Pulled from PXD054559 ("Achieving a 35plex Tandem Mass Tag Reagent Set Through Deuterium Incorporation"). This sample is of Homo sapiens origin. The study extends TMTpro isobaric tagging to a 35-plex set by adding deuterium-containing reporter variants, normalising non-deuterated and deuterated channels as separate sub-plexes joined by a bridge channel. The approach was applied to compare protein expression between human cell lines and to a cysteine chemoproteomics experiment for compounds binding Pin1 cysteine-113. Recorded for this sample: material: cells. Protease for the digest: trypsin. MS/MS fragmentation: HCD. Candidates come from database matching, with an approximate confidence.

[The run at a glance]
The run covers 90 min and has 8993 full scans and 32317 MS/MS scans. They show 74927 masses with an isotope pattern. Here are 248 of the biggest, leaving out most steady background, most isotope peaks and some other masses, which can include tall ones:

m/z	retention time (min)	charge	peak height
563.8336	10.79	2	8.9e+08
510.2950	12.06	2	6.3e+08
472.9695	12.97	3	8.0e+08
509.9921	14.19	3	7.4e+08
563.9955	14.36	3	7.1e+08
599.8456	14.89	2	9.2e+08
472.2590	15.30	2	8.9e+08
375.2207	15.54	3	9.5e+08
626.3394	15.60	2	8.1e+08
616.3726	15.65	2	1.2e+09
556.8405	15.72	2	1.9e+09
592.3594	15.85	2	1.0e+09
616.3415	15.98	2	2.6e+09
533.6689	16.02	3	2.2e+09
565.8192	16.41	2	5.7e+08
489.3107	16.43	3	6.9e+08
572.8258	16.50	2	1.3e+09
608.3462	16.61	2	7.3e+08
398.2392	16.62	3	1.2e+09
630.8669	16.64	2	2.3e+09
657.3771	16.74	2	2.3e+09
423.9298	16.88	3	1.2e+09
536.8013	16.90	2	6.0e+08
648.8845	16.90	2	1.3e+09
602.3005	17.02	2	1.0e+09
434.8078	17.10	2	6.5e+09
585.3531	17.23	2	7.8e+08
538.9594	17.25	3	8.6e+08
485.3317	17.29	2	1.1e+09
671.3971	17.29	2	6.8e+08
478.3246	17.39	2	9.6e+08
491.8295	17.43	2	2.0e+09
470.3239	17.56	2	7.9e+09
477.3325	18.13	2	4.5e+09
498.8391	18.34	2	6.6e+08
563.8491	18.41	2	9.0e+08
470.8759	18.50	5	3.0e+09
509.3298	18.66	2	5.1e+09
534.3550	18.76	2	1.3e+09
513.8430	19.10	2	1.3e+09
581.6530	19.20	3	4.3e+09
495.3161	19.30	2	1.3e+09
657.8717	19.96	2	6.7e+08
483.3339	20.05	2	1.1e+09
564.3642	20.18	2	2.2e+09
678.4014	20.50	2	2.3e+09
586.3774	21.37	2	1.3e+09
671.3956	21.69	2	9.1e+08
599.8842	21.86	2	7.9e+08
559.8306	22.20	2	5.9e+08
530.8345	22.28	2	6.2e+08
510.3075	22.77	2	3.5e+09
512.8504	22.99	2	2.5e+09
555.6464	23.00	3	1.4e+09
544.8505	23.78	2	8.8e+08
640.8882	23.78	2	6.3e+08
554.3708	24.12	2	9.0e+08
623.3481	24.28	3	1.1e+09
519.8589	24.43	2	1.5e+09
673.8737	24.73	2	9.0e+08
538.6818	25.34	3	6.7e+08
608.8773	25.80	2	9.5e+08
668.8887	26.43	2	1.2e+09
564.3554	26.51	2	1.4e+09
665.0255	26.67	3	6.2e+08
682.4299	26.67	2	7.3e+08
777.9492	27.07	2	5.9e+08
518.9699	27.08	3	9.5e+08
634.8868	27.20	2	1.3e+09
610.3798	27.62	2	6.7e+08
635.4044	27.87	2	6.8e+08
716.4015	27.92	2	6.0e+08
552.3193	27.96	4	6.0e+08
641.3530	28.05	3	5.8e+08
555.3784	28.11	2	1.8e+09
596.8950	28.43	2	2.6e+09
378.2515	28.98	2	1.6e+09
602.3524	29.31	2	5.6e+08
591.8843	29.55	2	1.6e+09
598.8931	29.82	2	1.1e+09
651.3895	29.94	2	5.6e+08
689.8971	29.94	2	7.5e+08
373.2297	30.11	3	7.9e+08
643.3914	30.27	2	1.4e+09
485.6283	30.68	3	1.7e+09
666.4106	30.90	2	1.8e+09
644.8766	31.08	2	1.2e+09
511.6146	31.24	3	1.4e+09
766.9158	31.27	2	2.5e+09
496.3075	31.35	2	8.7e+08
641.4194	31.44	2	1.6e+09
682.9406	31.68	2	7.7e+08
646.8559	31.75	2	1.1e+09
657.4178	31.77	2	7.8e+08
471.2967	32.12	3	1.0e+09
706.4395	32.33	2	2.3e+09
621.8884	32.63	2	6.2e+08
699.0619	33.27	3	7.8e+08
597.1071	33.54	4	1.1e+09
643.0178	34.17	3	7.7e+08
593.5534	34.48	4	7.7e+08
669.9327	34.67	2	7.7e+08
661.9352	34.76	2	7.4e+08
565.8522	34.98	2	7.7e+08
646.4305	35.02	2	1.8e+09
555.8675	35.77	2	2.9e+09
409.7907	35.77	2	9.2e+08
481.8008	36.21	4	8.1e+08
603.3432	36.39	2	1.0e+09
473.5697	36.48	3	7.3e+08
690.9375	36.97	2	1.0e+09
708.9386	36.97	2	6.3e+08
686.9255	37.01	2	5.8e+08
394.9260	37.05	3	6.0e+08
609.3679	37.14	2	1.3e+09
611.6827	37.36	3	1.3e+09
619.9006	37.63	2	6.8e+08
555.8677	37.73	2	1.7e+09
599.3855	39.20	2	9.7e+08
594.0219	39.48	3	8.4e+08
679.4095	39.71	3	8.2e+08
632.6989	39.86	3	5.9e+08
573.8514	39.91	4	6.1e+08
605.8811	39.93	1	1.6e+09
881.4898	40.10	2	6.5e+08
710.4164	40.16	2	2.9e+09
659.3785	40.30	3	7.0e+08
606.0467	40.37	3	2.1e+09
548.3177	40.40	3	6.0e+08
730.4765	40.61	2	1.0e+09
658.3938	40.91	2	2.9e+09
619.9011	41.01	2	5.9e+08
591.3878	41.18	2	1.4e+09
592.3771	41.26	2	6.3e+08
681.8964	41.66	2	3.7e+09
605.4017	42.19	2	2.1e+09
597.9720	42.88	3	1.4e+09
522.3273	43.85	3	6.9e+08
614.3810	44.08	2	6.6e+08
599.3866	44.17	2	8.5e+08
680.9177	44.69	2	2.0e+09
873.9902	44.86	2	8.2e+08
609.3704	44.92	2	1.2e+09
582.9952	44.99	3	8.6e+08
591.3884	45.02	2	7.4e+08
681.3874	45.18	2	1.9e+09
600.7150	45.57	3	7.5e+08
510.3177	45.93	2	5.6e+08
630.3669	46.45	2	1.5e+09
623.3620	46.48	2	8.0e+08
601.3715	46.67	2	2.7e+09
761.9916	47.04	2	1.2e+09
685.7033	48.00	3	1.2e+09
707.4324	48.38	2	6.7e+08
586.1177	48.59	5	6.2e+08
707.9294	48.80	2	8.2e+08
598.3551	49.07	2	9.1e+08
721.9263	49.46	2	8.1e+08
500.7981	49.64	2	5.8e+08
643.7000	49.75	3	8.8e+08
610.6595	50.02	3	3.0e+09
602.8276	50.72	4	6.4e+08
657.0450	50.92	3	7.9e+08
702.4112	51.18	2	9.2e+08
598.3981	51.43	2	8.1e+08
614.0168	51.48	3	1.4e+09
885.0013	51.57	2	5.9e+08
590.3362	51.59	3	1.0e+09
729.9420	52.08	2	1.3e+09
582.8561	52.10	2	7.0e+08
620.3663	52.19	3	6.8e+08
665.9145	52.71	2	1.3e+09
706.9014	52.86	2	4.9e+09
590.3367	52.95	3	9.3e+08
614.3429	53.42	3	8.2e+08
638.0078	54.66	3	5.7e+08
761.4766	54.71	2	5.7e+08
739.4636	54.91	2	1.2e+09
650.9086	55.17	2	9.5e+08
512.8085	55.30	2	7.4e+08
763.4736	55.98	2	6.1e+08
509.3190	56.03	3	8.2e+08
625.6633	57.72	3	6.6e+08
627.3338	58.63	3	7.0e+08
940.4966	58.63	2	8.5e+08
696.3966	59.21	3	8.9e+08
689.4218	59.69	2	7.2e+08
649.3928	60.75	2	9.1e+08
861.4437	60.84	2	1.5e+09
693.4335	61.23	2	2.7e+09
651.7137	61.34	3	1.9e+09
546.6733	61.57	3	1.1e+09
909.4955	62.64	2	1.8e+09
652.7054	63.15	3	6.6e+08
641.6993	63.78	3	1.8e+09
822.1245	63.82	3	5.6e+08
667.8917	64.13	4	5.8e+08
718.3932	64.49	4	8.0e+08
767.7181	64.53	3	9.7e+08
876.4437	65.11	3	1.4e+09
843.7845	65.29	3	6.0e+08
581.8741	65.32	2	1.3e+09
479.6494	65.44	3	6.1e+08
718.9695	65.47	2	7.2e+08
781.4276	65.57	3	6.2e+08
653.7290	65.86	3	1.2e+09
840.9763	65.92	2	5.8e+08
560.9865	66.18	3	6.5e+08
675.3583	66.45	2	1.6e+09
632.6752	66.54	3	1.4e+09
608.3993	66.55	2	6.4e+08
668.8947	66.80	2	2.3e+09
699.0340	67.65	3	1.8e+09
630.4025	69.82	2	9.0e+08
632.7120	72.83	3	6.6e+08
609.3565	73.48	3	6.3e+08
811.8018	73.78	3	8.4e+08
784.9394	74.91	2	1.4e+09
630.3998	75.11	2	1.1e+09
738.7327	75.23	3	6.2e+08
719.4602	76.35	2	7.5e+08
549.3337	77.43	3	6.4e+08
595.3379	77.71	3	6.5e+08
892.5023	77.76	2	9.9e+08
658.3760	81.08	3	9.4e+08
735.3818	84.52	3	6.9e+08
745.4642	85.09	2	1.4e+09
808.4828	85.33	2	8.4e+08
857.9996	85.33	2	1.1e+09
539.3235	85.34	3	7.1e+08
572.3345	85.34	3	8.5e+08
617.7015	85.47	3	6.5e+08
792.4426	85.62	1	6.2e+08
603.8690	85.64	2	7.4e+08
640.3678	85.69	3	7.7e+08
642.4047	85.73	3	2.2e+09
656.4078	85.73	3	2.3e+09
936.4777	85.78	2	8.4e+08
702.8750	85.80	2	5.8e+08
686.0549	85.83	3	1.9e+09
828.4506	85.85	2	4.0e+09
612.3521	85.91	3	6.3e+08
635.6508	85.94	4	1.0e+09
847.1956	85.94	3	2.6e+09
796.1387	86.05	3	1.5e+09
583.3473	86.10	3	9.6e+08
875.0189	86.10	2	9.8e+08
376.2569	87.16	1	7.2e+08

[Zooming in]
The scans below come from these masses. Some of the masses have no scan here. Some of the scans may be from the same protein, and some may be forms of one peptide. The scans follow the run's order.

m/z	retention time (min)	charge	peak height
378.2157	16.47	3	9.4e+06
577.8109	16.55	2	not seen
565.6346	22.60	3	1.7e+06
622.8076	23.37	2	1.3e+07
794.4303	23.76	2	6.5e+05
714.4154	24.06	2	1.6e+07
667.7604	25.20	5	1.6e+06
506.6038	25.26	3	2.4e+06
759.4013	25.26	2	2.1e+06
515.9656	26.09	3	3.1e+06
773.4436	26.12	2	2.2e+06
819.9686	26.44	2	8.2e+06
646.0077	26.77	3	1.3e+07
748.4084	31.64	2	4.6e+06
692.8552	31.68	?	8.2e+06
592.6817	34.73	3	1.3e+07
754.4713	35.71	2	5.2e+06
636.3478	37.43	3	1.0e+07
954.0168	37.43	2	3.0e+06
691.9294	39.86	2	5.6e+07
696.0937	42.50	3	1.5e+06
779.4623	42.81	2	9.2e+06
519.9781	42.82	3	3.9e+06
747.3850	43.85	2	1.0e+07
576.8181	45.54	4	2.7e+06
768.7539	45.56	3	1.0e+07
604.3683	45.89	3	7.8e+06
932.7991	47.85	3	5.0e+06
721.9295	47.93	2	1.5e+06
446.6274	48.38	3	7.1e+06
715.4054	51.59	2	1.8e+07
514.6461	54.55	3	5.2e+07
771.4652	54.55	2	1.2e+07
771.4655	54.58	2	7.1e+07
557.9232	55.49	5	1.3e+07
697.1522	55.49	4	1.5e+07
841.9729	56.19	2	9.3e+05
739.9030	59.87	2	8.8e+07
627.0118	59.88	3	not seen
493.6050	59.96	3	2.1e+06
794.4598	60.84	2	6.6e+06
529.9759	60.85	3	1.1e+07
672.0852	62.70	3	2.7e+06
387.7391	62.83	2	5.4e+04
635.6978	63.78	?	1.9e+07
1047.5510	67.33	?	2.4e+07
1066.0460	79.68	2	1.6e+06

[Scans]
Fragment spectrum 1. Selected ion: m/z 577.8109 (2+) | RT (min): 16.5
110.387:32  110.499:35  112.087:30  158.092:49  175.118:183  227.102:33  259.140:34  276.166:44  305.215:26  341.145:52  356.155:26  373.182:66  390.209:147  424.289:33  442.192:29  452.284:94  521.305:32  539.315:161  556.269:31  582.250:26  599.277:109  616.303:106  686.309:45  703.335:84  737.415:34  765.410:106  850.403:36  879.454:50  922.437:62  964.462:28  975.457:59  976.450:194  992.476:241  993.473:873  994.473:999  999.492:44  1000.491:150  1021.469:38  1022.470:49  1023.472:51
Fragment matches: 175.118 = y1 +R | 276.166 = y2 +T | 390.209 = y3 +N | 616.303 = y5 +PE | 703.335 = y6 +S | 452.284 = b1 +[+304.2071]-F | 539.315 = b2 +S | 765.410 = b4 +PE | 879.454 = b5 +N | 158.092 = y1-NH3 | 259.140 = y2-NH3 | 373.182 = y3-NH3 | 599.277 = y5-NH3 | 686.309 = y6-NH3 | 521.305 = b2-H2O | 424.289 = a1 | 737.415 = a4 | 341.145 = internal-PEN | 442.192 = internal-PENT | 112.087 = Imm-R-NH3 | 305.215 = intact tag
Possible identities:
1. [+304.2071]-FSPENTR (99%)
From: Antithrombin-III (SERPINC1, P41361, Bos taurus), a common contaminant

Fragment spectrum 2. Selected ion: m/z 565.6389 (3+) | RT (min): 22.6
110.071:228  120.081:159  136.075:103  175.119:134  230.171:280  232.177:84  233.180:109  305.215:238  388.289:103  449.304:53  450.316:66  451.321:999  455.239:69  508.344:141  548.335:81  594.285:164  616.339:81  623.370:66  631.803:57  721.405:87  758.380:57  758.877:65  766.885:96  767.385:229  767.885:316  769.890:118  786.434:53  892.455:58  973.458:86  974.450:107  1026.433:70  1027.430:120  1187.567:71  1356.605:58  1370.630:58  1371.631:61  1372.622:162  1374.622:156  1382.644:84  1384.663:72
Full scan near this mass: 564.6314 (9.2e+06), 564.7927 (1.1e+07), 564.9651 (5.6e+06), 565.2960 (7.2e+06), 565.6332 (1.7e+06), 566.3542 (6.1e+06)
Fragment matches: 451.321 = y1 +K[+304.2071] | 508.344 = y2 +G | 623.370 = y3 +D | 786.434 = y4 +Y | 455.239 = b5++ | 1187.567 = b7 +YD | 594.285 = b7++ | 616.339 = b3-NH3 | 892.455 = b5-NH3 | 120.081 = Imm-F | 136.075 = Imm-Y | 305.215 = intact tag
Possible identities:
1. [+304.2071]-DRGFEYDGK[+304.2071] (99%)
From: Neurolysin, mitochondrial (NLN, Q9BYT8)

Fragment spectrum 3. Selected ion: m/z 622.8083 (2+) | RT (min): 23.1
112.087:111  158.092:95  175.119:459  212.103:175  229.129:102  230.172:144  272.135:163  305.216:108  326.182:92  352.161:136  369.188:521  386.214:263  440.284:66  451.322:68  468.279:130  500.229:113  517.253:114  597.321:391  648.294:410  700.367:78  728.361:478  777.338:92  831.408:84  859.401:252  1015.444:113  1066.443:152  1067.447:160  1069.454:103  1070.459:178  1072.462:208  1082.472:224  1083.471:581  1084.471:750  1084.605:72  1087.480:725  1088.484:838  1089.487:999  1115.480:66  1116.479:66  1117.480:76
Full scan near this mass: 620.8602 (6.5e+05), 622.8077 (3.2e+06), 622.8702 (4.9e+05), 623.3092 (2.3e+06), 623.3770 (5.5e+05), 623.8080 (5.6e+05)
Fragment matches: 175.119 = y1 +R | 386.214 = y3 +PN | 517.253 = y4 +M | 648.294 = y5 +M | 777.338 = y6 +E | 468.279 = b1 +[+304.2071]-Y | 597.321 = b2 +E | 728.361 = b3 +M | 859.401 = b4 +M | 158.092 = y1-NH3 | 272.135 = y2-NH3 | 369.188 = y3-NH3 | 500.229 = y4-NH3 | 440.284 = a1 | 700.367 = a3 | 831.408 = a4 | 112.087 = Imm-R-NH3 | 305.216 = intact tag
Possible identities:
1. [+304.2071]-YEMMPNR (99%)
From: NF-kappa-B-repressing factor (NKRF, O15226)

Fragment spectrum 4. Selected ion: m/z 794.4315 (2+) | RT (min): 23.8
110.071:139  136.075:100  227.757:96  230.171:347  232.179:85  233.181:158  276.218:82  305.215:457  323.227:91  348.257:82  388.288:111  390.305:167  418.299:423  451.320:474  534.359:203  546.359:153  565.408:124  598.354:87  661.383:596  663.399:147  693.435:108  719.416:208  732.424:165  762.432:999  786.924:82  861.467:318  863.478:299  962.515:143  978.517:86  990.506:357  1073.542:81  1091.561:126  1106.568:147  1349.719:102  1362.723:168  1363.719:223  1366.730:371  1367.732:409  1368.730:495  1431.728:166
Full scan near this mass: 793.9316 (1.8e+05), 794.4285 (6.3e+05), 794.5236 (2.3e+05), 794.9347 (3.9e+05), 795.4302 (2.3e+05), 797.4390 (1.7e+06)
Fragment matches: 451.320 = y1 +K[+304.2071] | 598.354 = y2 +M[+15.9949] | 418.299 = b1 +[+304.2071]-L | 546.359 = b2 +Q | 661.383 = b3 +D | 732.424 = b4 +A | 861.467 = b5 +E | 990.506 = b6 +E | 534.359 = y2-CH4SO | 663.399 = y3-CH4SO | 863.478 = y5-CH4SO | 1106.568 = y7-CH4SO | 1073.542 = b7-CH4SO | 390.305 = a1 | 962.515 = a6 | 762.432 = prec-CH4SO++ | 305.215 = intact tag
Possible identities:
1. [+304.2071]-LQDAEEM[+15.9949]K[+304.2071] (99%)
From: Kinesin heavy chain isoform 5C (KIF5C, O60282)

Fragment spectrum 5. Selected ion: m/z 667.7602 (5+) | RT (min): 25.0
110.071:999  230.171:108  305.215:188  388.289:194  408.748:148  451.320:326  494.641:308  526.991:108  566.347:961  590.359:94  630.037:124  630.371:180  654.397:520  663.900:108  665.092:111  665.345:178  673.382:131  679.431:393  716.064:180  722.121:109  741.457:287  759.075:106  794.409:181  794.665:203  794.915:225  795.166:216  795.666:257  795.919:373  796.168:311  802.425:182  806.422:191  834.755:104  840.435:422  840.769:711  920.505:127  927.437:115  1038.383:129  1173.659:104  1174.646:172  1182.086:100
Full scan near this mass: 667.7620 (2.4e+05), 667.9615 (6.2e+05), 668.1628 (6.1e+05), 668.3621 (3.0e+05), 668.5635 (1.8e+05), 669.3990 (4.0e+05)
Fragment matches: 451.320 = y1 +K[+304.2071] | 566.347 = y2 +D | 679.431 = y3 +I | 408.748 = y4++ +H | 927.437 = y13++ | 590.359 = b2 +[+304.2071]-ER | 741.457 = b8++ | 494.641 = b8+++ | 526.991 = b9+++ +P | 630.037 = b12+++ +PPD | 716.064 = b14+++ +EE | 759.075 = b15+++ +E | 840.435 = b17+++ +ED | 110.071 = Imm-H | 305.215 = intact tag | 630.371 = b12+++ isotope | 840.769 = b17+++ isotope
Possible identities:
1. [+304.2071]-ERPPPPAK[+304.2071]PPPDEEEEDHIDK[+304.2071] (99%)
From: Ankyrin repeat and SAM domain-containing protein 1A (ANKS1A, Q92625)

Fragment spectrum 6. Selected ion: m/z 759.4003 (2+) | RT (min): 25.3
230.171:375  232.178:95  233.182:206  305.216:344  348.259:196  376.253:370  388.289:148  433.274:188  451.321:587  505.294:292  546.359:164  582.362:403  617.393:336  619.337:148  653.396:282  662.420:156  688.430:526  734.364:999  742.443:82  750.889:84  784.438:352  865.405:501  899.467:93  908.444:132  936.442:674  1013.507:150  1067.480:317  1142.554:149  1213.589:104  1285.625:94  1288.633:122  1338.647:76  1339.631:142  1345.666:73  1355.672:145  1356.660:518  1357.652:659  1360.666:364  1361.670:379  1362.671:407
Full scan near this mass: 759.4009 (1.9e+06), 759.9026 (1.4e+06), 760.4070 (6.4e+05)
Fragment matches: 451.321 = y1 +K[+304.2071] | 582.362 = y2 +M | 653.396 = y3 +A | 784.438 = y4 +M | 899.467 = y5 +D | 1013.507 = y6 +N | 1142.554 = y7 +E | 376.253 = b1 +[+304.2071]-A | 505.294 = b2 +E | 619.337 = b3 +N | 734.364 = b4 +D | 865.405 = b5 +M | 936.442 = b6 +A | 1067.480 = b7 +M | 348.259 = a1 | 908.444 = a6 | 750.889 = prec-NH3++ | 305.216 = intact tag
Possible identities:
1. [+304.2071]-AENDMAMK[+304.2071] (99%)
From: Calmodulin-regulated spectrin-associated protein 2 (CAMSAP2, Q08AD1)

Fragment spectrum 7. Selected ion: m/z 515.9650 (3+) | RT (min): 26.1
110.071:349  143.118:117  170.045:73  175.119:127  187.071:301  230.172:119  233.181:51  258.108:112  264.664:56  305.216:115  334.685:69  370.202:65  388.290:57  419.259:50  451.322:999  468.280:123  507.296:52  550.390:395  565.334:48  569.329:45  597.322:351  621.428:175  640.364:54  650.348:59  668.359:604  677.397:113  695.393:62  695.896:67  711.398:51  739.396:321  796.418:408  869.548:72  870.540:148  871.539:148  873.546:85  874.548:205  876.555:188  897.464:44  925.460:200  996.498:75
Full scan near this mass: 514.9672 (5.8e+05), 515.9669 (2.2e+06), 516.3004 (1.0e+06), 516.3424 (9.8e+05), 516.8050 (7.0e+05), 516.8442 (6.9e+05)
Fragment matches: 451.322 = y1 +K[+304.2071] | 550.390 = y2 +V | 621.428 = y3 +A | 468.280 = b1 +[+304.2071]-Y | 597.322 = b2 +E | 668.359 = b3 +A | 739.396 = b4 +A | 796.418 = b5 +G | 925.460 = b6 +E | 996.498 = b7 +A | 650.348 = b3-H2O | 569.329 = a2 | 640.364 = a3 | 711.398 = a4 | 897.464 = a6 | 187.071 = internal-GE | 258.108 = internal-AGE | 305.216 = intact tag
Possible identities:
1. [+304.2071]-YEAAGEAVK[+304.2071] (99%)
From: NF-kappa-B-repressing factor (NKRF, O15226)

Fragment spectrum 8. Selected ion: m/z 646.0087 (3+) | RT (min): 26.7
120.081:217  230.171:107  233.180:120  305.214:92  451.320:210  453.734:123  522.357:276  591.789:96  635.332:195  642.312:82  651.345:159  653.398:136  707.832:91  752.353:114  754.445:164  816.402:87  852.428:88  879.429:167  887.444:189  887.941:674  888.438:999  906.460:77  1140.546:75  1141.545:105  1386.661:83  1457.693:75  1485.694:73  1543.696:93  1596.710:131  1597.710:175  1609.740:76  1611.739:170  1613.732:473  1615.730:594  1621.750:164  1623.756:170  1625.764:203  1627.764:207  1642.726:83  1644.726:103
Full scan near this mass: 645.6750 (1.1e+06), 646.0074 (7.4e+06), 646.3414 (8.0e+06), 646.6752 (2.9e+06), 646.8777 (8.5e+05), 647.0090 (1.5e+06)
Fragment matches: 451.320 = y1 +K[+304.2071] | 522.357 = y2 +A | 653.398 = y3 +M | 754.445 = y4 +T | 651.345 = y8++ | 635.332 = b3 +[+304.2071]-SQD | 906.460 = b5 +RD | 453.734 = b5++ | 591.789 = b7++ +FE | 642.312 = b8++ +T | 707.832 = b9++ +M | 1485.694 = b10 +A | 1457.693 = a10 | 120.081 = Imm-F | 305.214 = intact tag
Possible identities:
1. [+304.2071]-SQDRDFETMAK[+304.2071] (99%)
From: 12S rRNA N(4)-cytidine methyltransferase METTL15 (METTL15, A6NJ78) (or a close relative)

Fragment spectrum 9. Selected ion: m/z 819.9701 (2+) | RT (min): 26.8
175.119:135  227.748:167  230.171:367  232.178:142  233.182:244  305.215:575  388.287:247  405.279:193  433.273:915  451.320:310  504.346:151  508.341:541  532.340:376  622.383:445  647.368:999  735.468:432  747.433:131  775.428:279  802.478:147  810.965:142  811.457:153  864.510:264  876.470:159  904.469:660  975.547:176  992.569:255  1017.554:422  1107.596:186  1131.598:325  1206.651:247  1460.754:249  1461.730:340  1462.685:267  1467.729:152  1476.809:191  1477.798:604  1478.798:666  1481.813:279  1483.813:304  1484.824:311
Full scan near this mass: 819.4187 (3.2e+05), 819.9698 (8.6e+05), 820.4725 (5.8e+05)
Fragment matches: 451.320 = y1 +K[+304.2071] | 508.341 = y2 +G | 622.383 = y3 +N | 735.468 = y4 +L | 864.510 = y5 +E | 992.569 = y6 +Q | 1107.596 = y7 +D | 433.273 = b1 +[+304.2071]-Q | 532.340 = b2 +V | 647.368 = b3 +D | 775.428 = b4 +Q | 904.469 = b5 +E | 1017.554 = b6 +L | 1131.598 = b7 +N | 975.547 = y6-NH3 | 405.279 = a1 | 504.346 = a2 | 747.433 = a4 | 876.470 = a5 | 810.965 = prec-H2O++ | 811.457 = prec-NH3++ | 305.215 = intact tag
Possible identities:
1. [+304.2071]-QVDQELNGK[+304.2071] (99%)
From: BCL2/adenovirus E1B 19 kDa protein-interacting protein 2 (BNIP2, Q12982)

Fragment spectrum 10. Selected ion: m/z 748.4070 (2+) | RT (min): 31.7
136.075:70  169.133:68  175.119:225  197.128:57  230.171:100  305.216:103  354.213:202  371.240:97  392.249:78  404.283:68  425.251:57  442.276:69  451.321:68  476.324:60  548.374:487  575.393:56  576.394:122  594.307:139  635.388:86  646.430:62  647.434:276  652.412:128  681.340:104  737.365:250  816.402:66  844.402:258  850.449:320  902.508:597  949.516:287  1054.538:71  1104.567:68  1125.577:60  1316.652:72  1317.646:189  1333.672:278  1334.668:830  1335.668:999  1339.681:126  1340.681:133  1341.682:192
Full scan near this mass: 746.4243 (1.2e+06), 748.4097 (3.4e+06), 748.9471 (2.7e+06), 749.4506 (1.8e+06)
Fragment matches: 175.119 = y1 +R | 371.240 = y3 +PV | 442.276 = y4 +A | 652.412 = y6 +PL | 902.508 = y8 +SY | 1104.567 = y10 +SD | 392.249 = b1 +[+304.2071]-S | 594.307 = b3 +SD | 681.340 = b4 +S | 844.402 = b5 +Y | 1054.538 = b7 +PL | 1125.577 = b8 +A | 354.213 = y3-NH3 | 425.251 = y4-NH3 | 635.388 = y6-NH3 | 816.402 = a5 | 136.075 = Imm-Y | 305.216 = intact tag
Possible identities:
1. [+304.2071]-SSDSYPLAPVR (99%)
From: Rho GTPase-activating protein 29 (ARHGAP29, Q52LW3)

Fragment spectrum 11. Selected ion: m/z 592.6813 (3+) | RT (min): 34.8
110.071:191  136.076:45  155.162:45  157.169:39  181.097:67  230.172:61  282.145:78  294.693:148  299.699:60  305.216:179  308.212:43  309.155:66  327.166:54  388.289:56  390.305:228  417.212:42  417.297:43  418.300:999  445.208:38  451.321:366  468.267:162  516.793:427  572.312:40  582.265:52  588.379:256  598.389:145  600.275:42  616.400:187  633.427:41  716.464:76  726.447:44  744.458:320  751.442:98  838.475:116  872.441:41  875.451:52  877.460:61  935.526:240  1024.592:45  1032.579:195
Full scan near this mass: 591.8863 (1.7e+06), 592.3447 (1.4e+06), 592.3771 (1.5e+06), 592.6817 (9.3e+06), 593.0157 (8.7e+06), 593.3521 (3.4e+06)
Fragment matches: 451.321 = y1 +K[+304.2071] | 588.379 = y2 +H | 294.693 = y2++ | 751.442 = y3 +Y | 838.475 = y4 +S | 935.526 = y5 +P | 468.267 = y5++ | 1032.579 = y6 +P | 516.793 = y6++ | 418.300 = b1 +[+304.2071]-I | 616.400 = b3 +PT | 744.458 = b4 +Q | 572.312 = y7-NH3++ | 598.389 = b3-H2O | 726.447 = b4-H2O | 390.305 = a1 | 716.464 = a4 | 282.145 = internal-PPS | 309.155 = internal-PTQ-H2O | 327.166 = internal-PTQ | 445.208 = internal-PPSY | 582.265 = internal-PPSYH | 110.071 = Imm-H | 136.076 = Imm-Y | 305.216 = intact tag
Possible identities:
1. [+304.2071]-IPTQPPSYHK[+304.2071] (99%)
From: Golgi reassembly-stacking protein 1 (GORASP1, Q9BQQ3)

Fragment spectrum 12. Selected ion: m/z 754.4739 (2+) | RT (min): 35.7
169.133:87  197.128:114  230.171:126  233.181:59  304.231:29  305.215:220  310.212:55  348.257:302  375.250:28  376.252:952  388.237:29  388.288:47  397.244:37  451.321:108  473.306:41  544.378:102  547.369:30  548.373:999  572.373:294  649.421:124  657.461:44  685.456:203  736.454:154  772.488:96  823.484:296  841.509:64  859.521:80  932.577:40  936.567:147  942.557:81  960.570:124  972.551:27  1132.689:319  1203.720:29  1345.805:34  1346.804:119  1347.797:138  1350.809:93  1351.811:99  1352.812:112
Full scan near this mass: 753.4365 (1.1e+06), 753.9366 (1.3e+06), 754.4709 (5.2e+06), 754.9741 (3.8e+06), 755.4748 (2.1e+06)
Fragment matches: 451.321 = y1 +K[+304.2071] | 548.373 = y2 +P | 649.421 = y3 +T | 736.454 = y4 +S | 823.484 = y5 +S | 936.567 = y6 +I | 1132.689 = y8 +PV | 376.252 = b1 +[+304.2071]-A | 473.306 = b2 +P | 572.373 = b3 +V | 685.456 = b4 +I | 772.488 = b5 +S | 859.521 = b6 +S | 960.570 = b7 +T | 841.509 = b6-H2O | 942.557 = b7-H2O | 348.257 = a1 | 544.378 = a3 | 657.461 = a4 | 932.577 = a7 | 169.133 = internal-PV-CO | 197.128 = internal-PV | 310.212 = internal-PVI | 397.244 = internal-PVIS | 305.215 = intact tag
Possible identities:
1. [+304.2071]-APVISSTPK[+304.2071] (99%)
From: ATPase MORC2 (MORC2, Q9Y6X9)

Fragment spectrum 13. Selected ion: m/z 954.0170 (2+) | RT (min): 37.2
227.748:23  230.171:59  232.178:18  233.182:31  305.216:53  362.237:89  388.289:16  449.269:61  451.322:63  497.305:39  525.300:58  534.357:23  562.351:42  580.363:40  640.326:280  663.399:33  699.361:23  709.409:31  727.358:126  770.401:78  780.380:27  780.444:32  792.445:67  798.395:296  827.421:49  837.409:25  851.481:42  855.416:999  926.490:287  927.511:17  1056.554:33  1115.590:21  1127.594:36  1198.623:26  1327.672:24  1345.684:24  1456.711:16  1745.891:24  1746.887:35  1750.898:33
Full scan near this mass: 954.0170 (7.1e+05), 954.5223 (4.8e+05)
Fragment matches: 451.322 = y1 +K[+304.2071] | 580.363 = y2 +E | 709.409 = y3 +E | 780.444 = y4 +A | 851.481 = y5 +A | 1115.590 = y7 +YT | 1345.684 = y9 +TE | 362.237 = b1 +[+304.2071]-G | 449.269 = b2 +S | 562.351 = b3 +I | 663.399 = b4 +T | 792.445 = b5 +E | 1056.554 = b7 +YT | 1127.594 = b8 +A | 1198.623 = b9 +A | 1327.672 = b10 +E | 1456.711 = b11 +E | 534.357 = a3 | 305.216 = intact tag
Possible identities:
1. [+304.2071]-GSITEYTAAEEK[+304.2071] (99%)
From: BCL2/adenovirus E1B 19 kDa protein-interacting protein 2 (BNIP2, Q12982)

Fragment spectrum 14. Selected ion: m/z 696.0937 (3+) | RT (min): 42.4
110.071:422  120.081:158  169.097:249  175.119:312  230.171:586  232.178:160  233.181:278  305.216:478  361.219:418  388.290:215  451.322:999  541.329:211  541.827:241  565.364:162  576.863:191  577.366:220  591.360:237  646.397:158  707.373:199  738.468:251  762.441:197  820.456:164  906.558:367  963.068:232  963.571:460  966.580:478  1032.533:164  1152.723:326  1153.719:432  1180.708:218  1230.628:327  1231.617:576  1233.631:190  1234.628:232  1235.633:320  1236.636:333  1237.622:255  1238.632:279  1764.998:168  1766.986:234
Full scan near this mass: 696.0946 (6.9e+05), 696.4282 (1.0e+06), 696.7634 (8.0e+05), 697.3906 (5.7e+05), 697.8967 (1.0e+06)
Fragment matches: 451.322 = y1 +K[+304.2071] | 738.468 = y4 +SSL | 906.558 = y6 +PA | 646.397 = b3 +[+304.2071]-QGR | 541.329 = b8++ | 1180.708 = b9 +V | 1152.723 = a9 | 305.216 = intact tag | 541.827 = b8++ isotope | 1153.719 = a9 isotope
Possible identities:
1. [+304.2071]-QGRPPGALVPASSLK[+304.2071] (90%)
From: GAS2-like protein 3 (GAS2L3, Q86XJ1)

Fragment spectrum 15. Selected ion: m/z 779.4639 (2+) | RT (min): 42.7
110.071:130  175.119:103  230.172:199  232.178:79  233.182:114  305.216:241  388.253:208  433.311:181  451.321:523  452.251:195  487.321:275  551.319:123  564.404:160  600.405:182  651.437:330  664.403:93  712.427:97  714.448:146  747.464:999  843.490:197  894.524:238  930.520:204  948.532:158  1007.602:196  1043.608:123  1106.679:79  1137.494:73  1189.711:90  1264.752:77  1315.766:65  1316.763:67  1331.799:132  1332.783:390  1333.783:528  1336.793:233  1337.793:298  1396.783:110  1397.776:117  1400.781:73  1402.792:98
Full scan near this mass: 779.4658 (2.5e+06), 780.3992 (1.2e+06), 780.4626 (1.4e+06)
Fragment matches: 451.321 = y1 +K[+304.2071] | 564.404 = y2 +L | 651.437 = y3 +S | 894.524 = y5 +NE | 1007.602 = y6 +L | 1106.679 = y7 +V | 452.251 = b1 +[+304.2071]-M[+15.9949] | 551.319 = b2 +V | 664.403 = b3 +L | 433.311 = y1-H2O | 487.321 = b2-CH4SO | 600.405 = b3-CH4SO | 714.448 = b4-CH4SO | 843.490 = b5-CH4SO | 930.520 = b6-CH4SO | 1043.608 = b7-CH4SO | 747.464 = prec-CH4SO++ | 305.216 = intact tag
Possible identities:
1. [+304.2071]-M[+15.9949]VLNESLK[+304.2071] (99%)
From: Ribosomal RNA processing protein 1 homolog A (RRP1, P56182)

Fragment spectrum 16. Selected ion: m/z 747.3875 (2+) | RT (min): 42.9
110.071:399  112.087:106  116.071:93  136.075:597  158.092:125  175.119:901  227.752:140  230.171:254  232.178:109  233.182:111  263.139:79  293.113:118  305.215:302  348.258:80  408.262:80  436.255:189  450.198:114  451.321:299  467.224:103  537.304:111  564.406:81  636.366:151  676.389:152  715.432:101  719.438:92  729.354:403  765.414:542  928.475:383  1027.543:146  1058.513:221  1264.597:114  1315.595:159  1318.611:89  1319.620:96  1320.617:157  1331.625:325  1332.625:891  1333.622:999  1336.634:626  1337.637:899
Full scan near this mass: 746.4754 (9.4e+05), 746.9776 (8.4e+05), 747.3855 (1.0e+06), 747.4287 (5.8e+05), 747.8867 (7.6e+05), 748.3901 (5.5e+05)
Fragment matches: 175.119 = y1 +R | 467.224 = y3 +YE | 729.354 = y5 +YV | 1058.513 = y8 +TVE | 436.255 = b1 +[+304.2071]-M | 537.304 = b2 +T | 636.366 = b3 +V | 765.414 = b4 +E | 928.475 = b5 +Y | 1027.543 = b6 +V | 158.092 = y1-NH3 | 450.198 = y3-NH3 | 408.262 = a1 | 112.087 = Imm-R-NH3 | 136.075 = Imm-Y | 305.215 = intact tag
Possible identities:
1. [+304.2071]-MTVEYVYER (99%)
From: NF-kappa-B-repressing factor (NKRF, O15226)

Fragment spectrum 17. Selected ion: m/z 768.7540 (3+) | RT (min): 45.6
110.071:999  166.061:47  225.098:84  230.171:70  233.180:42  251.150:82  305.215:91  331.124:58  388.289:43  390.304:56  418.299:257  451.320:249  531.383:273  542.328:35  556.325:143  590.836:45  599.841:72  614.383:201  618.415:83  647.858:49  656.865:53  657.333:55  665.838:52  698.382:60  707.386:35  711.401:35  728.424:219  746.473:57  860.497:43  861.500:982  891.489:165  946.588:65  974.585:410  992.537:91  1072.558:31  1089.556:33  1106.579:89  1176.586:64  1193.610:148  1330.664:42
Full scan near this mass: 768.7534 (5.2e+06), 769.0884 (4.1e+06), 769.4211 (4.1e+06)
Fragment matches: 451.320 = y1 +K[+304.2071] | 614.383 = y2 +Y | 728.424 = y3 +N | 891.489 = y4 +Y | 992.537 = y5 +T | 1106.579 = y6 +N | 1193.610 = y7 +S | 1330.664 = y8 +H | 665.838 = y8++ | 418.299 = b1 +[+304.2071]-L | 531.383 = b2 +I | 618.415 = b3 +S | 746.473 = b4 +Q | 861.500 = b5 +D | 974.585 = b6 +I | 556.325 = b7++ +H | 599.841 = b8++ +S | 656.865 = b9++ +N | 707.386 = b10++ +T | 711.401 = y3-NH3 | 1089.556 = y6-NH3 | 1176.586 = y7-NH3 | 590.836 = b8-H2O++ | 647.858 = b9-H2O++ | 698.382 = b10-H2O++ | 390.304 = a1 | 946.588 = a6 | 225.098 = internal-HS | 251.150 = internal-IH | 331.124 = internal-SQD | 110.071 = Imm-H | 305.215 = intact tag
Possible identities:
1. [+304.2071]-LISQDIHSNTYNYK[+304.2071] (99%)
From: 60S ribosomal export protein NMD3 (NMD3, Q96D46)

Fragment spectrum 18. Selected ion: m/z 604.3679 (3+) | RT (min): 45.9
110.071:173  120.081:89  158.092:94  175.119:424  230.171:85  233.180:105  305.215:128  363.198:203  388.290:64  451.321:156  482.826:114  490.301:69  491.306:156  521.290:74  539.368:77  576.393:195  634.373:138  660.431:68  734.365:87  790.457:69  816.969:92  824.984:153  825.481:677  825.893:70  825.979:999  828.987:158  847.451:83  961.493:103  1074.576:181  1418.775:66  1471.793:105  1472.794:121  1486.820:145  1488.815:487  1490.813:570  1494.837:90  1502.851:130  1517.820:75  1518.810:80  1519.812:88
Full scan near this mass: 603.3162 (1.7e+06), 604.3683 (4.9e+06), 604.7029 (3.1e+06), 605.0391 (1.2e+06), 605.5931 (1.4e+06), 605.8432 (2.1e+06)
Fragment matches: 175.119 = y1 +R | 363.198 = y3 +ST | 734.365 = y6 +ELE | 847.451 = y7 +L | 961.493 = y8 +N | 1074.576 = y9 +L | 482.826 = b3++ +[+304.2071]-K[+304.2071]LN | 539.368 = b4++ +L | 660.431 = b6++ +EL | 158.092 = y1-NH3 | 305.215 = intact tag
Possible identities:
1. [+304.2071]-K[+304.2071]LNLELESTR (99%)
From: Rho GTPase-activating protein 29 (ARHGAP29, Q52LW3)

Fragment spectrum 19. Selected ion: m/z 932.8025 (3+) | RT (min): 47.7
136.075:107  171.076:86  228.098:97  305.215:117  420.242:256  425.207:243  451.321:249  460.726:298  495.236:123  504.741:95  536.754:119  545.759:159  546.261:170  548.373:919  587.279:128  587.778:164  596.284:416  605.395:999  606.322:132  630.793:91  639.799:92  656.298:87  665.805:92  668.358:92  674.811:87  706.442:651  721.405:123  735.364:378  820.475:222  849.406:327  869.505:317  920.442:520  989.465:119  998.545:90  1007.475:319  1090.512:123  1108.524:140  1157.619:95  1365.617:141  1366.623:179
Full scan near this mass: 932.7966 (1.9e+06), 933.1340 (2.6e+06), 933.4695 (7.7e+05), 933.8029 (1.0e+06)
Fragment matches: 451.321 = y1 +K[+304.2071] | 548.373 = y2 +P | 605.395 = y3 +G | 706.442 = y4 +T | 869.505 = y5 +Y | 998.545 = y6 +E | 420.242 = b1 +[+304.2071]-D | 606.322 = b2 +W | 735.364 = b3 +E | 849.406 = b4 +N | 920.442 = b5 +A | 1007.475 = b6 +S | 1108.524 = b7 +T | 989.465 = b6-H2O | 1090.512 = b7-H2O | 1365.617 = b10-H2O | 136.075 = Imm-Y | 305.215 = intact tag | 1366.623 = b10-H2O isotope
Possible identities:
1. [+304.2071]-DWENASTTSSVASGTEYTGPK[+304.2071] (99%)
From: Calmodulin-regulated spectrin-associated protein 2 (CAMSAP2, Q08AD1)

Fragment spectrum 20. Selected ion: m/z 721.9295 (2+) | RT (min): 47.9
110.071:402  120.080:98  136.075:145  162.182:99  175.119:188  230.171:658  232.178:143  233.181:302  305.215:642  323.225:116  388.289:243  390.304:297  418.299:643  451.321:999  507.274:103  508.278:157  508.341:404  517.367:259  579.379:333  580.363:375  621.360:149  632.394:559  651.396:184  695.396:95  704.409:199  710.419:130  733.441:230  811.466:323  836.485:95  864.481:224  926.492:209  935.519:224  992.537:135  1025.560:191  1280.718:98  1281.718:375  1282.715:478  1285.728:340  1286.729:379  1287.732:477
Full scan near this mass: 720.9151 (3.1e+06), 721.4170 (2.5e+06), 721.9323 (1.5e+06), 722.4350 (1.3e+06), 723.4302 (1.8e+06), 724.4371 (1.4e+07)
Fragment matches: 451.321 = y1 +K[+304.2071] | 508.341 = y2 +G | 579.379 = y3 +A | 710.419 = y4 +M | 811.466 = y5 +T | 926.492 = y6 +D | 1025.560 = y7 +V | 418.299 = b1 +[+304.2071]-L | 517.367 = b2 +V | 632.394 = b3 +D | 733.441 = b4 +T | 864.481 = b5 +M | 935.519 = b6 +A | 992.537 = b7 +G | 390.304 = a1 | 836.485 = a5 | 305.215 = intact tag
Possible identities:
1. [+304.2071]-LVDTMAGK[+304.2071] (99%)
From: Mediator of RNA polymerase II transcription subunit 23 (MED23, Q9ULK4)

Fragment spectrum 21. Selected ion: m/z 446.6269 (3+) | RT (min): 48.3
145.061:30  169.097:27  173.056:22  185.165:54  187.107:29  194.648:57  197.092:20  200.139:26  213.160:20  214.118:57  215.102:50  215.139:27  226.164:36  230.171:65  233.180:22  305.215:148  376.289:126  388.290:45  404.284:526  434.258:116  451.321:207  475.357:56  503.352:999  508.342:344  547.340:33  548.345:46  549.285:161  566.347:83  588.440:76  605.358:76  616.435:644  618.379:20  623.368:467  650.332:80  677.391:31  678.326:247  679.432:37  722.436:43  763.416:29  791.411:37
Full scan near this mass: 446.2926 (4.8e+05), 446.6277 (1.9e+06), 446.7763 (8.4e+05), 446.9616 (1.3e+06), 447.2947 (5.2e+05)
Fragment matches: 451.321 = y1 +K[+304.2071] | 226.164 = y1++ | 508.342 = y2 +G | 623.368 = y3 +D | 722.436 = y4 +V | 404.284 = b1 +[+304.2071]-V | 503.352 = b2 +V | 616.435 = b3 +L | 605.358 = y3-H2O | 376.289 = a1 | 475.357 = a2 | 588.440 = a3 | 145.061 = internal-DG-CO | 173.056 = internal-DG | 185.165 = internal-VL-CO | 187.107 = internal-VD-CO | 213.160 = internal-VL | 215.102 = internal-VD | 305.215 = intact tag
Possible identities:
1. [+304.2071]-VVLVDGK[+304.2071] (98%)
From: Ankyrin repeat and SAM domain-containing protein 1A (ANKS1A, Q92625)

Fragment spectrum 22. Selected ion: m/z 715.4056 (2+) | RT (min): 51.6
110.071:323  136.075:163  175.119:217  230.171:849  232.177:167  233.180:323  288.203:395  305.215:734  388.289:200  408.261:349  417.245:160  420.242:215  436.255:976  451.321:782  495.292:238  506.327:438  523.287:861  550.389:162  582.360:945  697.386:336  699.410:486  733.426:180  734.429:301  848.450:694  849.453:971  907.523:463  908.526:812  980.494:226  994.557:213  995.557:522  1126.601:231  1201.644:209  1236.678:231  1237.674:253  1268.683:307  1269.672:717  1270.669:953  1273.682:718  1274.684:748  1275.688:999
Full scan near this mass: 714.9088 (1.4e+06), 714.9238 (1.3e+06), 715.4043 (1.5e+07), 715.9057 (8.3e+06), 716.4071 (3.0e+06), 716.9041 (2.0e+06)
Fragment matches: 451.321 = y1 +K[+304.2071] | 582.360 = y2 +M | 697.386 = y3 +D | 907.523 = y5 +PL | 994.557 = y6 +S | 436.255 = b1 +[+304.2071]-M | 523.287 = b2 +S | 733.426 = b4 +PL | 848.450 = b5 +D | 408.261 = a1 | 495.292 = a2 | 305.215 = intact tag
Possible identities:
1. [+304.2071]-MSPLDMK[+304.2071] (99%)
From: Trafficking protein particle complex subunit 1 (TRAPPC1, Q9Y5R8)

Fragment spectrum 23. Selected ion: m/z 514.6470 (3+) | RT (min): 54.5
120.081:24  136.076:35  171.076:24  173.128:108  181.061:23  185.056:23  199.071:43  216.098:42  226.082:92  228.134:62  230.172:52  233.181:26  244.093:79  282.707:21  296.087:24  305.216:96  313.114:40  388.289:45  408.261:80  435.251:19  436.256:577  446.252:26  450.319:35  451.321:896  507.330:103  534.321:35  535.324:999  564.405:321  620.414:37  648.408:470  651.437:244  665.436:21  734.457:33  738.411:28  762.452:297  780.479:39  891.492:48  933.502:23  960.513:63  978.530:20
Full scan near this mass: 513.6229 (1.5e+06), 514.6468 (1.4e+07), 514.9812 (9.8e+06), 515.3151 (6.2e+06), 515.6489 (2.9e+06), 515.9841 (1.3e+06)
Compared with scan 15, this peptide measures about 15.99 Da lighter. Recurring here: that scan's y1, y2 and y3. Moved by the same mass: that scan's b1 to 436.256, b2 to 535.324, b3 to 648.408.
Fragment matches: 451.321 = y1 +K[+304.2071] | 564.405 = y2 +L | 282.707 = y2++ | 651.437 = y3 +S | 780.479 = y4 +E | 436.256 = b1 +[+304.2071]-M | 535.324 = b2 +V | 648.408 = b3 +L | 762.452 = b4 +N | 891.492 = b5 +E | 978.530 = b6 +S | 960.513 = b6-H2O | 408.261 = a1 | 507.330 = a2 | 620.414 = a3 | 734.457 = a4 | 216.098 = internal-NE-CO | 226.082 = internal-NE-H2O | 228.134 = internal-LN | 244.093 = internal-NE | 305.216 = intact tag
Possible identities:
1. [+304.2071]-MVLNESLK[+304.2071] (99%)
From: Ribosomal RNA processing protein 1 homolog A (RRP1, P56182)

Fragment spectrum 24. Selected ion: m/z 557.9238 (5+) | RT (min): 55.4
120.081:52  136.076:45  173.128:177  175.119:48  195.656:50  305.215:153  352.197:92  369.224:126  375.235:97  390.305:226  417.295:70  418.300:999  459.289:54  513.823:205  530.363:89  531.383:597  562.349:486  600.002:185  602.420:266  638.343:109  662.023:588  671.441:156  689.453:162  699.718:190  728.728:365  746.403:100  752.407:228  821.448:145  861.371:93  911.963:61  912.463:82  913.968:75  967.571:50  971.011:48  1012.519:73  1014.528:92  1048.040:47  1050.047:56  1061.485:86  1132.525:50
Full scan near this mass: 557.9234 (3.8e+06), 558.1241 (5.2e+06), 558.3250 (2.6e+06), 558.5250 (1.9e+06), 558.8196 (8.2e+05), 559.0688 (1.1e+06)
Fragment matches: 175.119 = y1 +R | 369.224 = y3 +PP | 513.823 = y6++ +PQK[+304.2071] | 562.349 = y7++ +P | 375.235 = y7+++ | 821.448 = y11++ | 600.002 = y12+++ +R | 638.343 = y13+++ +D | 662.023 = y14+++ +A | 699.718 = y15+++ +L | 728.728 = y16+++ +S | 752.407 = y17+++ +A | 418.300 = b1 +[+304.2071]-I | 531.383 = b2 +I | 602.420 = b3 +A | 689.453 = b4 +S | 352.197 = y3-NH3 | 671.441 = b4-H2O | 390.305 = a1 | 530.363 = internal-K[+304.2071]P | 136.076 = Imm-Y | 305.215 = intact tag
Possible identities:
1. [+304.2071]-IIASLADRPYEEPPQK[+304.2071]PPR (99%)
From: Ankyrin repeat and SAM domain-containing protein 1A (ANKS1A, Q92625)

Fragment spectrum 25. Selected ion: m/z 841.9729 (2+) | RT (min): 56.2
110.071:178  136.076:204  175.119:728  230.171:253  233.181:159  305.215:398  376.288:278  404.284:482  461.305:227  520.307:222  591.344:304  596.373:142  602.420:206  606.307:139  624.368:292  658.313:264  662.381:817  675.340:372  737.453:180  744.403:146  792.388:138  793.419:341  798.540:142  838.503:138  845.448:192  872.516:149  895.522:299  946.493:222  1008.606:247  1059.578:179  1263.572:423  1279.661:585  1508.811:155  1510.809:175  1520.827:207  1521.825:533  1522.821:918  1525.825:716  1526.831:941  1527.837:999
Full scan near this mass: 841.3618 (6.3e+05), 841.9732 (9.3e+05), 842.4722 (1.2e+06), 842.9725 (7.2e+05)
Fragment matches: 175.119 = y1 +R | 675.340 = y6 | 845.448 = y8 +GL | 946.493 = y9 +T | 1059.578 = y10 +L | 1279.661 = y12 +GY | 404.284 = b1 +[+304.2071]-V | 461.305 = b2 +G | 624.368 = b3 +Y | 737.453 = b4 +L | 838.503 = b5 +T | 895.522 = b6 +G | 1008.606 = b7 +L | 1508.811 = b12 | 658.313 = y6-NH3 | 376.288 = a1 | 596.373 = a3 | 136.076 = Imm-Y | 305.215 = intact tag
Possible identities:
1. [+304.2071]-VGYLTGLPTTNSR (99%)
From: Ankyrin repeat and SAM domain-containing protein 1A (ANKS1A, Q92625)

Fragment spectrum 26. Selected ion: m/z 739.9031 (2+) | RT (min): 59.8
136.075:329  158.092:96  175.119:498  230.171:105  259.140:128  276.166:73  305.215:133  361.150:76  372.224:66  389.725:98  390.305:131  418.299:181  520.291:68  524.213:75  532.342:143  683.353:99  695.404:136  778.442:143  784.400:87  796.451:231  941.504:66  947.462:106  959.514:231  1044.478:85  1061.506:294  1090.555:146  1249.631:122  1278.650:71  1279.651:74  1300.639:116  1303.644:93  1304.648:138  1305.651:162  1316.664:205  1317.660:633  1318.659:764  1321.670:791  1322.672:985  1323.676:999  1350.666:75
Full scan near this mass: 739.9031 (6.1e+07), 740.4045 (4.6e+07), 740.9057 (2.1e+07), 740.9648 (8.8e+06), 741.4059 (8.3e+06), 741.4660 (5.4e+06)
Fragment matches: 175.119 = y1 +R | 276.166 = y2 +T | 520.291 = y4 +ML | 683.353 = y5 +Y | 784.400 = y6 +T | 947.462 = y7 +Y | 1061.506 = y8 +N | 418.299 = b1 +[+304.2071]-I | 532.342 = b2 +N | 695.404 = b3 +Y | 796.451 = b4 +T | 959.514 = b5 +Y | 1090.555 = b6 +M | 158.092 = y1-NH3 | 259.140 = y2-NH3 | 372.224 = y3-NH3 | 1044.478 = y8-NH3 | 778.442 = b4-H2O | 941.504 = b5-H2O | 390.305 = a1 | 136.075 = Imm-Y | 305.215 = intact tag
Possible identities:
1. [+304.2071]-INYTYMLTR (99%)
From: NF-kappa-B-repressing factor (NKRF, O15226)

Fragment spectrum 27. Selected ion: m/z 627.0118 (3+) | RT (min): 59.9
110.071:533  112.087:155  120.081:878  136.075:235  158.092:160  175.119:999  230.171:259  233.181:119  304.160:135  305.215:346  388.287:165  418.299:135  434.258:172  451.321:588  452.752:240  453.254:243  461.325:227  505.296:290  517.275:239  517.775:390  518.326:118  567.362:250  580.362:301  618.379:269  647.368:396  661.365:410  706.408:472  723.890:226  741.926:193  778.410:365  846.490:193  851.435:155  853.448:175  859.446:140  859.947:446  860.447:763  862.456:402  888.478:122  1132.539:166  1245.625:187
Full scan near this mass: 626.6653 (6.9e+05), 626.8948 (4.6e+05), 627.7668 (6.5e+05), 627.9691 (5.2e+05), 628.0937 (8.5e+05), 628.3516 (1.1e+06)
Fragment matches: 175.119 = y1 +R | 304.160 = y2 +E | 661.365 = y5 +PLF | 452.752 = y7++ +SR | 517.275 = y8++ +E | 434.258 = b1 +[+304.2071]-E | 505.296 = b2 +A | 618.379 = b3 +L | 846.490 = b5 +LD | 158.092 = y1-NH3 | 112.087 = Imm-R-NH3 | 120.081 = Imm-F | 305.215 = intact tag | 453.254 = y7++ isotope
Possible identities:
1. [+304.2071]-EALLDESRPLFER (99%)
From: Deoxyhypusine hydroxylase (DOHH, Q9BU89)

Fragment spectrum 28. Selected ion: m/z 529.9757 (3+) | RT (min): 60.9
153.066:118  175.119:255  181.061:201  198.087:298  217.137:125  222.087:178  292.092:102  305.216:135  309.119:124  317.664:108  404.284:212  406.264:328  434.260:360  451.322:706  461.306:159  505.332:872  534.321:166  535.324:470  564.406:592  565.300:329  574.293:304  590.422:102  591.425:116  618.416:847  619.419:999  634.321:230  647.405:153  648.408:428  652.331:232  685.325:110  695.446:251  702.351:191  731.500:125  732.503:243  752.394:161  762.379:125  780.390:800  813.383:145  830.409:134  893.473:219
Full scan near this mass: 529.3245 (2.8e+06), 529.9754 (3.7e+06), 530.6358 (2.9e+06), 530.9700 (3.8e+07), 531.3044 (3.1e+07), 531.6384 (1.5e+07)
Fragment matches: 451.322 = y1 +K[+304.2071] | 564.406 = y2 +L | 695.446 = y3 +M | 434.260 = b1 +[+304.2071]-E | 565.300 = b2 +M | 652.331 = b3 +S | 780.390 = b4 +Q | 893.473 = b5 +L | 634.321 = b3-H2O | 762.379 = b4-H2O | 406.264 = a1 | 752.394 = a4 | 305.216 = intact tag
Possible identities:
1. [+304.2071]-EMSQLMLK[+304.2071] (99%)
From: SWI/SNF-related matrix-associated actin-dependent regulator of chromatin subfamily A containing DEAD/H box 1 (SMARCAD1, Q9H4L7)

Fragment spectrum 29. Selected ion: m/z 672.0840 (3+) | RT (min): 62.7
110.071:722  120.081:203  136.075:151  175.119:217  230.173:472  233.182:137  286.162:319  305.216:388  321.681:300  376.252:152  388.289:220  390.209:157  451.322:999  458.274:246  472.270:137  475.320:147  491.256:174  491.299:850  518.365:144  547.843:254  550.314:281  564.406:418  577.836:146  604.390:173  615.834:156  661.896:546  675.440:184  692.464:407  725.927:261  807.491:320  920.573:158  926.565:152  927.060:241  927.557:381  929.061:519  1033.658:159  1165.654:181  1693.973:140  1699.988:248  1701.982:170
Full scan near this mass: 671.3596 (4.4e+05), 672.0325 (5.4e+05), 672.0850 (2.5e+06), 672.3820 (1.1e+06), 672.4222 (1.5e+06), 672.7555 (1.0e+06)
Fragment matches: 451.322 = y1 +K[+304.2071] | 564.406 = y2 +L | 692.464 = y3 +Q | 807.491 = y4 +D | 920.573 = y5 +L | 1033.658 = y6 +L | 491.299 = b3++ +[+304.2071]-K[+304.2071]ED | 547.843 = b4++ +L | 604.390 = b5++ +L | 661.896 = b6++ +D | 725.927 = b7++ +Q | 675.440 = y3-NH3 | 305.216 = intact tag
Possible identities:
1. [+304.2071]-K[+304.2071]EDLLDQLK[+304.2071] (99%)
From: NF-kappa-B-repressing factor (NKRF, O15226)

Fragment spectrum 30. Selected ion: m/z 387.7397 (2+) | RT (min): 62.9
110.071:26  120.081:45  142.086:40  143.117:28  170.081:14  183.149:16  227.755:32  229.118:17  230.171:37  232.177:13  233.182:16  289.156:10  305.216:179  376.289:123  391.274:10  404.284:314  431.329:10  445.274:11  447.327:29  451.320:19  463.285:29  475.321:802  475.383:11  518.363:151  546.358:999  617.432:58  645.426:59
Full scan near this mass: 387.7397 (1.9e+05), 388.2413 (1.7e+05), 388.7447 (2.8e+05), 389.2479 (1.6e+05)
Fragment matches: no assignments
Possible identities: not identified

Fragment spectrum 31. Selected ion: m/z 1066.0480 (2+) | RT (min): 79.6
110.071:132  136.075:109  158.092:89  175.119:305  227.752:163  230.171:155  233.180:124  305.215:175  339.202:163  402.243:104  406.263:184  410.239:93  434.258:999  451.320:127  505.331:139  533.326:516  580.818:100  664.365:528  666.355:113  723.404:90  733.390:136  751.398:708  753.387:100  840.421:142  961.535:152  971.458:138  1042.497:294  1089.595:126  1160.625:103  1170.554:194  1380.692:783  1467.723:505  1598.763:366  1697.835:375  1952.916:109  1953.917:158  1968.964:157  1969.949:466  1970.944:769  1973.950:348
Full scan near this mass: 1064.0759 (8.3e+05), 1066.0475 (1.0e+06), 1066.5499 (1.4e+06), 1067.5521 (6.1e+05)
Fragment matches: 175.119 = y1 +R | 402.243 = y4 +VAG | 666.355 = y6 +YT | 753.387 = y7 +S | 840.421 = y8 +S | 971.458 = y9 +M | 1042.497 = y10 +A | 1170.554 = y11 +Q | 1380.692 = y13 +PL | 1467.723 = y14 +S | 1598.763 = y15 +M | 1697.835 = y16 +V | 434.258 = b1 +[+304.2071]-E | 533.326 = b2 +V | 664.365 = b3 +M | 751.398 = b4 +S | 961.535 = b6 +PL | 1089.595 = b7 +Q | 1160.625 = b8 +A | 158.092 = y1-NH3 | 733.390 = b4-H2O | 406.263 = a1 | 505.331 = a2 | 723.404 = a4 | 339.202 = internal-PLQ | 410.239 = internal-PLQA | 136.075 = Imm-Y | 305.215 = intact tag
Possible identities:
1. [+304.2071]-EVMSPLQAMSSYTVAGR (99%)
From: Neurolysin, mitochondrial (NLN, Q9BYT8)

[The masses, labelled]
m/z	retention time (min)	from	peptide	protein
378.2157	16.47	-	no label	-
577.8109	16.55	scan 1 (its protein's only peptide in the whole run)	[+304.2071]-FSPENTR	SERPINC1 of Bos taurus, a contaminant (rests on one peptide)
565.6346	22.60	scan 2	[+304.2071]-DRGFEYDGK[+304.2071]	NLN
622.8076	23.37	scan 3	[+304.2071]-YEMMPNR	NKRF
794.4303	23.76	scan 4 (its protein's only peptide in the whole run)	[+304.2071]-LQDAEEM[+15.9949]K[+304.2071]	KIF5C (rests on one peptide)
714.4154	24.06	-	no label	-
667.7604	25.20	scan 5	[+304.2071]-ERPPPPAK[+304.2071]PPPDEEEEDHIDK[+304.2071]	ANKS1A
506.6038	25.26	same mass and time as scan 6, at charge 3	[+304.2071]-AENDMAMK[+304.2071]	CAMSAP2
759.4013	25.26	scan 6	[+304.2071]-AENDMAMK[+304.2071]	CAMSAP2
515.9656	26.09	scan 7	[+304.2071]-YEAAGEAVK[+304.2071]	NKRF
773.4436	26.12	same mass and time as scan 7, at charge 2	[+304.2071]-YEAAGEAVK[+304.2071]	NKRF
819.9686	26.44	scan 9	[+304.2071]-QVDQELNGK[+304.2071]	BNIP2
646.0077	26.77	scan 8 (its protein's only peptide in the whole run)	[+304.2071]-SQDRDFETMAK[+304.2071]	METTL15 (or a close relative) (rests on one peptide)
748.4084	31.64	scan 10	[+304.2071]-SSDSYPLAPVR	ARHGAP29
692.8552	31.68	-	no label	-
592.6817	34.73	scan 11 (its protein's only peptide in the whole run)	[+304.2071]-IPTQPPSYHK[+304.2071]	GORASP1 (rests on one peptide)
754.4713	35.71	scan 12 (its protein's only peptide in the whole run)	[+304.2071]-APVISSTPK[+304.2071]	MORC2 (rests on one peptide)
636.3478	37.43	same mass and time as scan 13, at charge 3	[+304.2071]-GSITEYTAAEEK[+304.2071]	BNIP2
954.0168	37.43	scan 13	[+304.2071]-GSITEYTAAEEK[+304.2071]	BNIP2
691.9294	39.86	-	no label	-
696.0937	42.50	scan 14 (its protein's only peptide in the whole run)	[+304.2071]-QGRPPGALVPASSLK[+304.2071]	GAS2L3 (rests on one peptide)
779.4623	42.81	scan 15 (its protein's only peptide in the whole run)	[+304.2071]-M[+15.9949]VLNESLK[+304.2071]	RRP1 (rests on one peptide)
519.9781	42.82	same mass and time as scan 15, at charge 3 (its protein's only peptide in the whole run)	[+304.2071]-M[+15.9949]VLNESLK[+304.2071]	RRP1 (rests on one peptide)
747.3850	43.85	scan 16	[+304.2071]-MTVEYVYER	NKRF
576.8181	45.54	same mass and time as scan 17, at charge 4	[+304.2071]-LISQDIHSNTYNYK[+304.2071]	NMD3
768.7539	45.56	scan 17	[+304.2071]-LISQDIHSNTYNYK[+304.2071]	NMD3
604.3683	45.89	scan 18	[+304.2071]-K[+304.2071]LNLELESTR	ARHGAP29
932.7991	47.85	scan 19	[+304.2071]-DWENASTTSSVASGTEYTGPK[+304.2071]	CAMSAP2
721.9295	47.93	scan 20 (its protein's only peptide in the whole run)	[+304.2071]-LVDTMAGK[+304.2071]	MED23 (rests on one peptide)
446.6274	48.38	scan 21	[+304.2071]-VVLVDGK[+304.2071]	ANKS1A
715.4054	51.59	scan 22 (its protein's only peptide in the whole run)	[+304.2071]-MSPLDMK[+304.2071]	TRAPPC1 (rests on one peptide)
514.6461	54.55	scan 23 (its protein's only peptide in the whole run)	[+304.2071]-MVLNESLK[+304.2071]	RRP1 (rests on one peptide)
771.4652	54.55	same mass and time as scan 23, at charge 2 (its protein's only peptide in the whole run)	[+304.2071]-MVLNESLK[+304.2071]	RRP1 (rests on one peptide)
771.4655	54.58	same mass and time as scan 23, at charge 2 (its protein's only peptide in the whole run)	[+304.2071]-MVLNESLK[+304.2071]	RRP1 (rests on one peptide)
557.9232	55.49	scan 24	[+304.2071]-IIASLADRPYEEPPQK[+304.2071]PPR	ANKS1A
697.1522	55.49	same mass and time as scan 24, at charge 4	[+304.2071]-IIASLADRPYEEPPQK[+304.2071]PPR	ANKS1A
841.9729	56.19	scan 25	[+304.2071]-VGYLTGLPTTNSR	ANKS1A
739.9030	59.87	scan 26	[+304.2071]-INYTYMLTR	NKRF
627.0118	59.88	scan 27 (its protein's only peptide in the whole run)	[+304.2071]-EALLDESRPLFER	DOHH (rests on one peptide)
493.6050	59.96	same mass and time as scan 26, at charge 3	[+304.2071]-INYTYMLTR	NKRF
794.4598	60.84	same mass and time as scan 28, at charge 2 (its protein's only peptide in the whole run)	[+304.2071]-EMSQLMLK[+304.2071]	SMARCAD1 (rests on one peptide)
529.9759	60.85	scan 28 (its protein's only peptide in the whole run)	[+304.2071]-EMSQLMLK[+304.2071]	SMARCAD1 (rests on one peptide)
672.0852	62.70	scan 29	[+304.2071]-K[+304.2071]EDLLDQLK[+304.2071]	NKRF
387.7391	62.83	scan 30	no label	-
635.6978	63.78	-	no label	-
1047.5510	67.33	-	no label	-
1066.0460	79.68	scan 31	[+304.2071]-EVMSPLQAMSSYTVAGR	NLN

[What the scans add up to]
- Scans 2 and 31: 2 peptides of Neurolysin, mitochondrial (NLN, Q9BYT8). These scans cover residues 29-45 and 347-355 of its 704 residues.
- Scans 3, 7, 16, 26 and 29: 5 peptides of NF-kappa-B-repressing factor (NKRF, O15226). These scans cover residues 197-205, 368-374, 464-472, 501-509 and 666-674 of its 690 residues.
- Scans 5, 21, 24 and 25: 4 peptides of Ankyrin repeat and SAM domain-containing protein 1A (ANKS1A, Q92625). These scans cover residues 405-425, 466-472, 566-578 and 825-843 of its 1134 residues.
- Scans 6 and 19: 2 peptides of Calmodulin-regulated spectrin-associated protein 2 (CAMSAP2, Q08AD1). These scans cover residues 1171-1178 and 1331-1351 of its 1489 residues.
- Scans 9 and 13: 2 peptides of BCL2/adenovirus E1B 19 kDa protein-interacting protein 2 (BNIP2, Q12982). These scans cover residues 113-124 and 298-306 of its 314 residues.
- Scans 10 and 18: 2 peptides of Rho GTPase-activating protein 29 (ARHGAP29, Q52LW3). These scans cover residues 229-238 and 1143-1153 of its 1261 residues.